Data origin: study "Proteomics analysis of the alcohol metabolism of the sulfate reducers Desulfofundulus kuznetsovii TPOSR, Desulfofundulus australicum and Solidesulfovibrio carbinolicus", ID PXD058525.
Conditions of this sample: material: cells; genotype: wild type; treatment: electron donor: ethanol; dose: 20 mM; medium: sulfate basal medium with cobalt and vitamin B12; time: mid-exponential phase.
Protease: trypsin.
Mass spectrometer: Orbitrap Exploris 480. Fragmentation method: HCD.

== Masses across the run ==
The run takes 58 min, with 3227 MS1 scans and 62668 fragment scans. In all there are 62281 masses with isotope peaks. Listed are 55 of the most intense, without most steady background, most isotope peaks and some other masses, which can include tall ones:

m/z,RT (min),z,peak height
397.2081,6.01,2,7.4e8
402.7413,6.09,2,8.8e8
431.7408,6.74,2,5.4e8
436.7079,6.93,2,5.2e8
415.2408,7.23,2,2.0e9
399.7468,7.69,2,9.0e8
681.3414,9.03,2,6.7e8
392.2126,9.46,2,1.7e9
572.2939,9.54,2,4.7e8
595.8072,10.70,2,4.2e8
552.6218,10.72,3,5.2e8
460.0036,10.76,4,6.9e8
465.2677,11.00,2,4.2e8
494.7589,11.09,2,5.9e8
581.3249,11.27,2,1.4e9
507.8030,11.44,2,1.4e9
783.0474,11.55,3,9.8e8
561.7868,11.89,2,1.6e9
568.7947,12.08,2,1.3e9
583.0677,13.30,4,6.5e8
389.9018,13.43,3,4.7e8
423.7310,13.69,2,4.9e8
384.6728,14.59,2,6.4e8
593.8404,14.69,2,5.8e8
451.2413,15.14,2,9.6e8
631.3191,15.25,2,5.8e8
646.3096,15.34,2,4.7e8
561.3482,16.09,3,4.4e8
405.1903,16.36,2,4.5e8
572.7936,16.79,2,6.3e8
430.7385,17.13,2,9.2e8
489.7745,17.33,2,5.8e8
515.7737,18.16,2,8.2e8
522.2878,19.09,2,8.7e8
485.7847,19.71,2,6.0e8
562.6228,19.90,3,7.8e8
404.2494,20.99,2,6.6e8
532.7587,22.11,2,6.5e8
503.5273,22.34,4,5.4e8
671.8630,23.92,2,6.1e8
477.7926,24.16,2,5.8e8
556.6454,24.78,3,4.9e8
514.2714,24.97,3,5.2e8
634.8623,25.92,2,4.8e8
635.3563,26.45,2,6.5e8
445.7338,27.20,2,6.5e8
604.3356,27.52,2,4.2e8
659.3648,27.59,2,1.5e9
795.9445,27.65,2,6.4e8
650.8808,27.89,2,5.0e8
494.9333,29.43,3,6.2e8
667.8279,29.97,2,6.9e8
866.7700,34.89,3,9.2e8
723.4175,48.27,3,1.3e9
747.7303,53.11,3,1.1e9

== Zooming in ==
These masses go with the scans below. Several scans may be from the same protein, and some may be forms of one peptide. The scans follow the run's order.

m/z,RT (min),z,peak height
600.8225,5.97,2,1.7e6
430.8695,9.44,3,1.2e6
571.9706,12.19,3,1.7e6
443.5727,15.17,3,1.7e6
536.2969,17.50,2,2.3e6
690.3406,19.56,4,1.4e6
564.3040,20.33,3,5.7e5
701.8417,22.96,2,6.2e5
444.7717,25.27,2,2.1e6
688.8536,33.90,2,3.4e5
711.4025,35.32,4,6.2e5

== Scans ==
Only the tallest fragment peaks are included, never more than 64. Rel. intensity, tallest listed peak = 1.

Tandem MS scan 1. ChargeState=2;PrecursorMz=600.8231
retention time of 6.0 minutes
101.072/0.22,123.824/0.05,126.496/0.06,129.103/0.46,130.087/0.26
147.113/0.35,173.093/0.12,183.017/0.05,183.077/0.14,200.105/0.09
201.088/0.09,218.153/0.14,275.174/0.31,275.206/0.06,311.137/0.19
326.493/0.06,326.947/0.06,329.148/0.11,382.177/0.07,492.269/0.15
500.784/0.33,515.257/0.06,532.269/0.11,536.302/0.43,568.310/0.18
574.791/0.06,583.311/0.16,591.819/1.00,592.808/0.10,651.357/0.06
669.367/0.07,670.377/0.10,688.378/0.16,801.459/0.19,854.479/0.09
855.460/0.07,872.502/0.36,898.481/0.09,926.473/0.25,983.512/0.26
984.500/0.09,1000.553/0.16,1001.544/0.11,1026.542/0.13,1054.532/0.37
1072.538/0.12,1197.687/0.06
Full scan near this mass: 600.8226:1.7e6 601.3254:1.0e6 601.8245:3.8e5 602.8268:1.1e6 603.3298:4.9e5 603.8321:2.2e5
Assignment: EAQALRQEGAK [99%]
Fragment annotation: 591.819 -> prec-H2O^2 | 129.103 -> y1-H2O | 536.302 -> y10^2 | 1054.532 -> b10 | 872.502 -> y8 | 147.113 -> y1 | 500.784 -> y9^2 | 275.174 -> y3 | 130.087 -> y1-NH3 | 926.473 -> b8 | 101.072 -> imm(Q) | 801.459 -> y7 | 311.137 -> b3-H2O | 1000.553 -> y9 | 688.378 -> y6 | 492.269 -> y9-NH3^2 | 183.077 -> b2-H2O | 218.153 -> y2 | 1026.542 -> a10 | 173.093 -> a2 | 329.148 -> b3 | 532.269 -> y5 | 670.377 -> y6-H2O | 200.105 -> internal-AQ | 854.479 -> y8-H2O | 898.481 -> a8 | 201.088 -> b2 | 382.177 -> b4-H2O | 669.367 -> b6 | 855.460 -> y8-NH3 | 651.357 -> b6-H2O | 515.257 -> y5-NH3

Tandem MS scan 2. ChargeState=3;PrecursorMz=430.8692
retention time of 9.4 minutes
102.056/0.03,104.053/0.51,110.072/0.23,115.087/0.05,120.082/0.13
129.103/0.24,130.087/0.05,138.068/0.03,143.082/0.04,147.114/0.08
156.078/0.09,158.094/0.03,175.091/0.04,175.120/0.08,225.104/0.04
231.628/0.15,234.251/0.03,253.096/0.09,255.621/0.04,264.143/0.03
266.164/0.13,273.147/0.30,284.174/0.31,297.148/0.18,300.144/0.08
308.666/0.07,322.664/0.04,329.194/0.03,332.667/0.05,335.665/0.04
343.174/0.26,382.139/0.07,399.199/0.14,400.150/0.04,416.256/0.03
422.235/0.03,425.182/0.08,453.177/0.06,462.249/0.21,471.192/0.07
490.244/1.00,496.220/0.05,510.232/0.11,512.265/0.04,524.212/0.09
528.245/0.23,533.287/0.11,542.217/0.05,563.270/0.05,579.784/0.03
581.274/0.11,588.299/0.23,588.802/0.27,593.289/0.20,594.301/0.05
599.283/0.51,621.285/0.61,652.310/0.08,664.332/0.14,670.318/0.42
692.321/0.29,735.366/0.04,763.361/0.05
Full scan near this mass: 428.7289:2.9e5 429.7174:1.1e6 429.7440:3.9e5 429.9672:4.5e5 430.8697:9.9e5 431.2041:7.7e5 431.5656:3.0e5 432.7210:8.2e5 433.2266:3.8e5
Assignment: ARDFMAAEDHK [99%]
Fragment annotation: 490.244 -> b4 | 621.285 -> b5 | 599.283 -> y5 | 104.053 -> imm(M) | 670.318 -> y6 | 284.174 -> y2 | 692.321 -> b6 | 343.174 -> b3 | 129.103 -> y1-H2O | 528.245 -> y4 | 110.072 -> imm(H) | 462.249 -> a4 | 593.289 -> a5 | 664.332 -> a6 | 399.199 -> y3 | 120.082 -> imm(F) | 266.164 -> y2-H2O | 510.232 -> y4-H2O | 581.274 -> y5-H2O | 253.096 -> internal-DH | 147.114 -> y1 | 652.310 -> y6-H2O | 300.144 -> y5^2 | 382.139 -> internal-EDH | 453.177 -> internal-AEDH | 763.361 -> b7 | 115.087 -> internal-AA-CO | 130.087 -> y1-NH3 | 335.665 -> y6^2 | 735.366 -> a7 | 255.621 -> y4-H2O^2 | 143.082 -> internal-AA | 102.056 -> imm(E)

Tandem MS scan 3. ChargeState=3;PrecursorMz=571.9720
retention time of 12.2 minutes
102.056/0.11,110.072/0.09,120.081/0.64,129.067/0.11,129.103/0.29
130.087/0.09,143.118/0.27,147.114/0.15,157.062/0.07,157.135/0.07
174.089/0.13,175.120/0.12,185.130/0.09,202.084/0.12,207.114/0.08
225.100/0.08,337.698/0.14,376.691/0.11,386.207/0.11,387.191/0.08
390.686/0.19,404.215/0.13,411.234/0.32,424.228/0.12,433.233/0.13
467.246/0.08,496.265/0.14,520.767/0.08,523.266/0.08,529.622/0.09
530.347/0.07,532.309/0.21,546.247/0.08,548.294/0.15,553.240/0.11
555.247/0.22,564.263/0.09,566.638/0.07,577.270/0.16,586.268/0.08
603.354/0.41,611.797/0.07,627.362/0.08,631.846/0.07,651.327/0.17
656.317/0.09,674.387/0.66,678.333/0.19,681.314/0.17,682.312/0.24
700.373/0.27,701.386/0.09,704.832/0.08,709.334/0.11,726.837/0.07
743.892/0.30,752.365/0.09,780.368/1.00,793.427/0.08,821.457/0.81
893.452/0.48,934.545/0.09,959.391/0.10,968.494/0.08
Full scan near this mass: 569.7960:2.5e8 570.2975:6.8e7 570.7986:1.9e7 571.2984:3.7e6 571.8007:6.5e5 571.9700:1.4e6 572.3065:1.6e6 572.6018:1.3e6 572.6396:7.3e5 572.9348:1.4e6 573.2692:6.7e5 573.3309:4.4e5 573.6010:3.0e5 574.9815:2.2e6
Assignment: AGVSHAQEIFAAKQEK [99%]
Fragment annotation: 780.368 -> b8 | 821.457 -> y7 | 674.387 -> y6 | 120.081 -> imm(F) | 893.452 -> b9 | 603.354 -> y5 | 411.234 -> y7^2 | 743.892 -> y13^2 | 129.103 -> y1-H2O | 700.373 -> y12^2 | 532.309 -> y4 | 390.686 -> b8^2 | 651.327 -> b7 | 548.294 -> y15^3 | 147.114 -> y1 | 337.698 -> y6^2 | 496.265 -> y13^3 | 404.215 -> y3 | 386.207 -> y3-H2O | 129.067 -> b2 | 102.056 -> imm(E) | 130.087 -> y1-NH3 | 934.545 -> y8 | 110.072 -> imm(H) | 793.427 -> y14^2 | 387.191 -> y3-NH3 | 520.767 -> b10^2 | 225.100 -> internal-SH | 523.266 -> b6 | 631.846 -> y11^2

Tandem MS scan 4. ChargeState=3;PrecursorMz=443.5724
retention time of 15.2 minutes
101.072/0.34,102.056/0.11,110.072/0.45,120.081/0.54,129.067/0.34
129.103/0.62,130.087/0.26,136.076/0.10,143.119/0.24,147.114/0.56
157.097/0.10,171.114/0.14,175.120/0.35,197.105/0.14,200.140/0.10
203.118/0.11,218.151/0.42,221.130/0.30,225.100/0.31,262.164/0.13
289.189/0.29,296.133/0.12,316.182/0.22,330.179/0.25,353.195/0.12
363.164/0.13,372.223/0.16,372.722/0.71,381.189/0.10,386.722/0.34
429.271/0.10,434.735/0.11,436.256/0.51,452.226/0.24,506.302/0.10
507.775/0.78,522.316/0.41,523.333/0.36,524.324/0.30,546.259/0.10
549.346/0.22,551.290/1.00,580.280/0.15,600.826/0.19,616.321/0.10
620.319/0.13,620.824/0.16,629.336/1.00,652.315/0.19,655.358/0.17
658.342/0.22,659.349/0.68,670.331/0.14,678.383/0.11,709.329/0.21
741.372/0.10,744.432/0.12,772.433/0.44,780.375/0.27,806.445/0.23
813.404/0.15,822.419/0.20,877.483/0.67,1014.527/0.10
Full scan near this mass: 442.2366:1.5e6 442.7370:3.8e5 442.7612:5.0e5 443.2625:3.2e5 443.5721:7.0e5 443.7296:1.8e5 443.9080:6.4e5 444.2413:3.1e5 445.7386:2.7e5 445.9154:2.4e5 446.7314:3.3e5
Compared with scan 3, this peptide measures about 385.20 Da lighter. Shared peaks include that scan's b2, b8 and y1. Shifted by that mass, divided by the ion's charge: that scan's y5 to 218.151 (y2 here), y6 to 289.189 (y3 here), y7 to 436.256 (y4 here), y8 to 549.346 (y5 here), y12^2 to 507.775 (y9^2 here).
Assignment: AGVSHAQEIFAAK [99%]
Fragment annotation: 551.290 -> y10^2 | 629.336 -> y12^2 | 507.775 -> y9^2 | 877.483 -> y8 | 129.103 -> y1-H2O | 147.114 -> y1 | 120.081 -> imm(F) | 436.256 -> y4 | 110.072 -> imm(H) | 218.151 -> y2 | 129.067 -> b2 | 101.072 -> a2 | 225.100 -> internal-SH | 289.189 -> y3 | 780.375 -> b8 | 130.087 -> y1-NH3 | 452.226 -> b5 | 806.445 -> y7 | 549.346 -> y5 | 600.826 -> y11^2 | 620.824 -> y12-NH3^2 | 197.105 -> internal-SH-CO | 102.056 -> imm(E) | 678.383 -> y6 | 381.189 -> internal-GVSH | 157.097 -> internal-GV | 200.140 -> a3

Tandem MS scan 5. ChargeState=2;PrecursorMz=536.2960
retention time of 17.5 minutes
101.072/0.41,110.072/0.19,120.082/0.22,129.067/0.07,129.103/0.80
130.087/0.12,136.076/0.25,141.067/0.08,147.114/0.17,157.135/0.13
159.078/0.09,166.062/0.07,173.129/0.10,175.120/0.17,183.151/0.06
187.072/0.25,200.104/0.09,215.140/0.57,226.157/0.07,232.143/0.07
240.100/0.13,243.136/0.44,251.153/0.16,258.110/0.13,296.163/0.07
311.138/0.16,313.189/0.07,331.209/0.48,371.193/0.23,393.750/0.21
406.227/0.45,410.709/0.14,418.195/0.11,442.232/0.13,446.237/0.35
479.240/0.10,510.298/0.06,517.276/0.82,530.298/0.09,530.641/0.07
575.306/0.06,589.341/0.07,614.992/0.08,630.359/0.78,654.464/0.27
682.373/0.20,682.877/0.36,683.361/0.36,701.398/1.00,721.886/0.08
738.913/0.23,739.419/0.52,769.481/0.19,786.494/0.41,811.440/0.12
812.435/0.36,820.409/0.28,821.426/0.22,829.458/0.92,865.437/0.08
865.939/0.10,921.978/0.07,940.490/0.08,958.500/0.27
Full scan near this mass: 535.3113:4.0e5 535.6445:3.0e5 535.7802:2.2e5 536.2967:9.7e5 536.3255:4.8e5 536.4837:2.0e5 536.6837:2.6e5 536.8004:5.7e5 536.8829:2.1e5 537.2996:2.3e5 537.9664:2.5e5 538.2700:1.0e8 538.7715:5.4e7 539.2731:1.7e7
Assignment: IEQALADVGR [99%]
Fragment annotation: 701.398 -> y7 | 829.458 -> y8 | 517.276 -> y5 | 630.359 -> y6 | 215.140 -> a2 | 331.209 -> y3 | 406.227 -> y8-H2O^2 | 243.136 -> b2 | 101.072 -> imm(Q) | 812.435 -> y8-NH3 | 446.237 -> y4 | 958.500 -> y9 | 187.072 -> internal-AD | 371.193 -> b3 | 175.120 -> y1 | 442.232 -> b4 | 258.110 -> internal-EQ | 240.100 -> internal-EQ-H2O | 811.440 -> y8-H2O | 200.104 -> internal-QA | 159.078 -> internal-AD-CO | 940.490 -> y9-H2O | 232.143 -> y2 | 313.189 -> internal-QAL

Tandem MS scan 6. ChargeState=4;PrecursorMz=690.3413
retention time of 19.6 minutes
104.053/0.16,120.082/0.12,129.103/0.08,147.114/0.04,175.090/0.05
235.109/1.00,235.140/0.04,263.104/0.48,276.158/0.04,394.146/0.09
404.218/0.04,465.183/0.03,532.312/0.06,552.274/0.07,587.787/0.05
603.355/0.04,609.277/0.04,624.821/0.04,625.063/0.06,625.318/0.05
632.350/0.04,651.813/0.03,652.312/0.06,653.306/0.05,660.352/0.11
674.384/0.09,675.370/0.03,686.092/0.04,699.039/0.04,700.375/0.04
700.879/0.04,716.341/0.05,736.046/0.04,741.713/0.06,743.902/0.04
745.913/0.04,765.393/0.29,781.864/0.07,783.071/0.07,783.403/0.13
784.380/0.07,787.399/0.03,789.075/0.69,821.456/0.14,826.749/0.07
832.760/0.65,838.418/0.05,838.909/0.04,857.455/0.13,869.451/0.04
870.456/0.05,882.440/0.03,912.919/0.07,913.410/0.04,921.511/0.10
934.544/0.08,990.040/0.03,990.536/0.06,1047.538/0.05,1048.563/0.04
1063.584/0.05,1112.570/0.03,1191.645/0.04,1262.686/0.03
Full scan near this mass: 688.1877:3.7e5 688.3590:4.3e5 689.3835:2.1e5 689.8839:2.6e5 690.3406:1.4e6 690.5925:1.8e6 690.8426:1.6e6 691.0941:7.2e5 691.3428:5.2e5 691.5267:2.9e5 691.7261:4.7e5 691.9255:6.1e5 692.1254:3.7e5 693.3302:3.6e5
Against scan 3, this peptide measures about 1044.44 Da heavier. Recurring here: that scan's y3, y4, y5, y6, y7, y8, y12^2 and y13^2. Shifted by that mass, divided by the ion's charge: scan 3's b8^2 to 912.919 (b17^2 here).
Assignment: DFMAAEDHKAGVSHAQEIFAAKQEK [99%]
Fragment annotation: 235.109 -> a2 | 789.075 -> y22^3 | 832.760 -> y23^3 | 263.104 -> b2 | 765.393 -> y21^3 | 104.053 -> imm(M) | 821.456 -> y7 | 857.455 -> y16^2 | 120.082 -> imm(F) | 660.352 -> y18^3 | 921.511 -> y17^2 | 674.384 -> y6 | 394.146 -> b3 | 129.103 -> y1-H2O | 934.544 -> y8 | 912.919 -> b17^2 | 741.713 -> y20^3 | 532.312 -> y4 | 990.536 -> y18^2 isotope | 1063.584 -> y9 | 1047.538 -> y19^2 | 686.092 -> prec-NH3^4 | 624.821 -> y23^4 | 603.355 -> y5 | 404.218 -> y3 | 276.158 -> y2 | 743.902 -> y13^2 | 700.879 -> y12^2 isotope | 1191.645 -> y10 | 147.114 -> y1 | 700.375 -> y12^2 | 465.183 -> b4 | 990.040 -> y18^2 | 1262.686 -> y11

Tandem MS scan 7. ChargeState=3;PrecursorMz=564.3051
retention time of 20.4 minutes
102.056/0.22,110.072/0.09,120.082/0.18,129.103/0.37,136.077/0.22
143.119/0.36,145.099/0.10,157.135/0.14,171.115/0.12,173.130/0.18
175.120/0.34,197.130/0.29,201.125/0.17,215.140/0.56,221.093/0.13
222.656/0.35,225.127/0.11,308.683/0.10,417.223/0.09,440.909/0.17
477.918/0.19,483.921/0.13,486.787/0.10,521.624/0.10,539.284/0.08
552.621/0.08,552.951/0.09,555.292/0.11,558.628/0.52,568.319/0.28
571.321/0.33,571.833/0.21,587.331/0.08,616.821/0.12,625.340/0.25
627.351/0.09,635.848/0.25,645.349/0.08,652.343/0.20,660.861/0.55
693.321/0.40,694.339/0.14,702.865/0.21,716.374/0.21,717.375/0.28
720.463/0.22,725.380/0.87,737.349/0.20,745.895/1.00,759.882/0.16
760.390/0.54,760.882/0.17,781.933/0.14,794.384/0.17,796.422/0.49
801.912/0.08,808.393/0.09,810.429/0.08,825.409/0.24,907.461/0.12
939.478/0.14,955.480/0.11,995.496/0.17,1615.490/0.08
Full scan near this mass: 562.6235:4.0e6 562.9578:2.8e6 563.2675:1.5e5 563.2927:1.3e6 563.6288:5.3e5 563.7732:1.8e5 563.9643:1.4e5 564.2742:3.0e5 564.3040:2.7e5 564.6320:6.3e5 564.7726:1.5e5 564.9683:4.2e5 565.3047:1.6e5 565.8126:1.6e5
Assignment: VTGYEGVQGNLELRR [98%]
Fragment annotation: 745.895 -> y13^2 | 558.628 -> prec-NH3^3 | 796.422 -> y14^2 | 222.656 -> y3^2 | 175.120 -> y1 | 571.321 -> y10^2 | 717.375 -> y12^2 | 635.848 -> y11^2 | 102.056 -> imm(E) | 136.077 -> imm(Y) | 173.130 -> a2 | 201.125 -> b2

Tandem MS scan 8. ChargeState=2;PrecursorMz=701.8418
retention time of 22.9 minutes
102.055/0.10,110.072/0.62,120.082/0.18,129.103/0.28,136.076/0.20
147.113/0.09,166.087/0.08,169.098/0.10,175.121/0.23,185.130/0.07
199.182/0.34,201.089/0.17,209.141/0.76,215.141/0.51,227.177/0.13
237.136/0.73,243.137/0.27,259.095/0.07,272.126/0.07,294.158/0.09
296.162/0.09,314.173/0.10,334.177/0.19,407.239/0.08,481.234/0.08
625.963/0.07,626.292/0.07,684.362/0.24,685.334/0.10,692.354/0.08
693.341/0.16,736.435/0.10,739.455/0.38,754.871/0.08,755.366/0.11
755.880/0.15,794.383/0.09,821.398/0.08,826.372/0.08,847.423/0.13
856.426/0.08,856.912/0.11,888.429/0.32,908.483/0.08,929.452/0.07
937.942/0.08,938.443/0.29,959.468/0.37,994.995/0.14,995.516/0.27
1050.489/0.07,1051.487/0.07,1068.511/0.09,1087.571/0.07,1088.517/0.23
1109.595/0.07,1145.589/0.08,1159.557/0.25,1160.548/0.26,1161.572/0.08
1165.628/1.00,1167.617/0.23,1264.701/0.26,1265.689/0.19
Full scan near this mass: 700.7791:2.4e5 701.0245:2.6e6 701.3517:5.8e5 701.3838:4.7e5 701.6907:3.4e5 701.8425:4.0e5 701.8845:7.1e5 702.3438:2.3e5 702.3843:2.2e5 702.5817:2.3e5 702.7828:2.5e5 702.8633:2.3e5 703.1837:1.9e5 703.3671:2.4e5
Assignment: ELAEAGDRPEPAF isolated at M+1 [99%]
Fragment annotation: 215.141 -> a2 | 959.468 -> y9 | 888.429 -> y8 | 243.137 -> b2 | 1159.557 -> y11 | 1088.517 -> y10 | 334.177 -> y3 | 120.082 -> imm(F) | 102.055 -> a1 | 314.173 -> b3 | 296.162 -> b3-H2O | 1068.511 -> b10 | 166.087 -> y1 | 1051.487 -> b10-NH3 | 272.126 -> internal-AEA | 1050.489 -> b10-H2O

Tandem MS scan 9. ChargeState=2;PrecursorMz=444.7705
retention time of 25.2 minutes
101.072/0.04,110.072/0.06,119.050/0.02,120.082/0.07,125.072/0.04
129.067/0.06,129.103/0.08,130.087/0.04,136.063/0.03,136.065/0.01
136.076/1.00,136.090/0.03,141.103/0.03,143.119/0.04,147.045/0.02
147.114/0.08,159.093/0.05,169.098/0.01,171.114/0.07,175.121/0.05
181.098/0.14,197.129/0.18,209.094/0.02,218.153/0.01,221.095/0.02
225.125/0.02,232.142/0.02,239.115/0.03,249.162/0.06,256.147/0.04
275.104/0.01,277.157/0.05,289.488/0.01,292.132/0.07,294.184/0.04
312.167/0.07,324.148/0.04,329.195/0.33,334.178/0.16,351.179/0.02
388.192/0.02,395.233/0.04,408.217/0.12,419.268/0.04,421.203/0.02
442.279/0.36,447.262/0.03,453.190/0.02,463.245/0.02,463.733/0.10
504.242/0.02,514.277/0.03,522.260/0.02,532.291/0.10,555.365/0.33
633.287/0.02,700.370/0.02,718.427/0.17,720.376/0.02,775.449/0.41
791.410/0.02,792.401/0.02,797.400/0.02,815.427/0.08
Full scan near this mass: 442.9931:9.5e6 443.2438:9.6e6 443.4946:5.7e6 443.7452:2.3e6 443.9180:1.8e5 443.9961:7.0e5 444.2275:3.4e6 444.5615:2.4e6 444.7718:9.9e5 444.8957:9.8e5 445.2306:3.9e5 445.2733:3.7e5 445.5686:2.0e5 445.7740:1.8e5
Assignment: LGYLLPGR [99%]
Fragment annotation: 136.076 -> imm(Y) | 775.449 -> y7 | 442.279 -> y4 | 555.365 -> y5 | 329.195 -> y3 | 718.427 -> y6 | 334.178 -> b3 | 171.114 -> b2 | 312.167 -> y3-NH3 | 249.162 -> internal-YL-CO | 175.121 -> y1 | 277.157 -> internal-YL | 419.268 -> a4 | 143.119 -> a2 | 447.262 -> b4 | 232.142 -> y2 | 221.095 -> internal-GY

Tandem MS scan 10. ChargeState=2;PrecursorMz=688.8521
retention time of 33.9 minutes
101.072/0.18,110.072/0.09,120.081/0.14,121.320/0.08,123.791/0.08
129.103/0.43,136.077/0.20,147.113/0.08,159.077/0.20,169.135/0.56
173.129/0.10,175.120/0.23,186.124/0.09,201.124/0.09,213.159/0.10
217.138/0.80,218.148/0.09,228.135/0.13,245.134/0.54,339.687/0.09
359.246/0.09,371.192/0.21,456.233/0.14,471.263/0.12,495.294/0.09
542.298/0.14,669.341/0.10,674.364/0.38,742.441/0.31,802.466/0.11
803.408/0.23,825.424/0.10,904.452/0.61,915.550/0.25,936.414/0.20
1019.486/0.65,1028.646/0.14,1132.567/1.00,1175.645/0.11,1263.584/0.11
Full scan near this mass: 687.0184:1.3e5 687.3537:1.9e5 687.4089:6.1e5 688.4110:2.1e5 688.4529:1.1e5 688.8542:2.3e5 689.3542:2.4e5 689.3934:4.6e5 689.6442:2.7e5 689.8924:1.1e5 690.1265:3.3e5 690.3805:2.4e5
Assignment: LMLDTEWEIAR [99%]
Fragment annotation: 1132.567 -> y9 | 217.138 -> a2 | 1019.486 -> y8 | 904.452 -> y7 | 245.134 -> b2 | 674.364 -> y5 | 175.120 -> y1 | 803.408 -> y6 | 471.263 -> y4-NH3 | 359.246 -> y3

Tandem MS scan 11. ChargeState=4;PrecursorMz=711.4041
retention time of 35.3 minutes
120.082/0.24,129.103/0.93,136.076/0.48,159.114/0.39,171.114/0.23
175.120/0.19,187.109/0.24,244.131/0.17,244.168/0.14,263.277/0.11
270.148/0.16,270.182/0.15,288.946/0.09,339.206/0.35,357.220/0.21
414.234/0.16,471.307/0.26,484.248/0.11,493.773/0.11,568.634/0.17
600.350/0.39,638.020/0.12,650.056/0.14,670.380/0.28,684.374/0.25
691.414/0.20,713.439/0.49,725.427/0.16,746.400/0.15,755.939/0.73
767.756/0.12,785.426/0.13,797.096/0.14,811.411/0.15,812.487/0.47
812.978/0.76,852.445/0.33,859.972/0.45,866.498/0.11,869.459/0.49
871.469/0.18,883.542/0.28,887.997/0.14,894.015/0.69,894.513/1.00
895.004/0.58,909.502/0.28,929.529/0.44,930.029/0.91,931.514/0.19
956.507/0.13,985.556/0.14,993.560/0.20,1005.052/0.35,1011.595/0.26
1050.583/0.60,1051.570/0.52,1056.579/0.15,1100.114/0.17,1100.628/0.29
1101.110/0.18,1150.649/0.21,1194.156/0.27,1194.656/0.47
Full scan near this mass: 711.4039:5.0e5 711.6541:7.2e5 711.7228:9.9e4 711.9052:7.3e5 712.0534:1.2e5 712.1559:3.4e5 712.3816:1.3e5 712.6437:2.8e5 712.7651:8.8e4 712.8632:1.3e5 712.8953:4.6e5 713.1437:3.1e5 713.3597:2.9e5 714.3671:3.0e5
Assignment: LGVSVSTVNQAYLELEKQGIIEARPK [99%]
Fragment annotation: 894.513 -> y15^2 isotope | 129.103 -> y1-H2O | 930.029 -> y16^2 isotope | 755.939 -> y13^2 | 894.015 -> y15^2 | 1050.583 -> y18^2 | 713.439 -> y6 | 136.076 -> imm(Y) | 812.487 -> y14^2 | 1194.656 -> y21^2 isotope | 929.529 -> y16^2 | 600.350 -> y5 | 339.206 -> b4-H2O | 883.542 -> y8 | 1194.156 -> y21^2 | 1011.595 -> y9 | 471.307 -> y4 | 171.114 -> b2 | 1150.649 -> y20^2 | 357.220 -> y6^2 | 993.560 -> y17^2 | 691.414 -> y12^2 | 1100.114 -> y19^2 | 244.131 -> internal-GVS | 725.427 -> b8-H2O | 270.182 -> b3 | 1056.579 -> b11 | 244.168 -> y2

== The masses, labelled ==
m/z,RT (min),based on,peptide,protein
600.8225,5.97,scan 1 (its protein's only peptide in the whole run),EAQALRQEGAK,Sodium:proton exchanger (A0A4P6HLI0) (rests on one peptide)
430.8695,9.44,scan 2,ARDFMAAEDHK,Uncharacterized protein (A0A4P6HHK8)
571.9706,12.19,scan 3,AGVSHAQEIFAAKQEK,Uncharacterized protein (A0A4P6HHK8)
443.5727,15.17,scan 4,AGVSHAQEIFAAK,Uncharacterized protein (A0A4P6HHK8)
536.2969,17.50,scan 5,IEQALADVGR,PLP-dependent aminotransferase family protein (A0A4P6HNA6)
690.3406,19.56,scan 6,DFMAAEDHKAGVSHAQEIFAAKQEK,Uncharacterized protein (A0A4P6HHK8)
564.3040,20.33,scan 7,VTGYEGVQGNLELRR,PLP-dependent aminotransferase family protein (A0A4P6HNA6)
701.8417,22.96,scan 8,ELAEAGDRPEPAF isolated at M+1,PLP-dependent aminotransferase family protein (A0A4P6HNA6)
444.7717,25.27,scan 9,LGYLLPGR,PLP-dependent aminotransferase family protein (A0A4P6HNA6)
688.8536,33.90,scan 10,LMLDTEWEIAR,Uncharacterized protein (A0A4P6HHK8)
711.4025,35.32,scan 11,LGVSVSTVNQAYLELEKQGIIEARPK,PLP-dependent aminotransferase family protein (A0A4P6HNA6)

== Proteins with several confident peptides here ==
- Scans 2, 3, 4, 6 and 10: 5 peptides of Uncharacterized protein (C3Y92_02960, A0A4P6HHK8, Solidesulfovibrio carbinolicus). These scans cover residues 35-72 of its 82 residues.
- Scans 5, 7, 8, 9 and 11: 5 peptides of PLP-dependent aminotransferase family protein (C3Y92_15435, A0A4P6HNA6, Solidesulfovibrio carbinolicus). These scans cover residues 45-70, 148-162, 330-337, 463-472 and 476-488 of its 488 residues.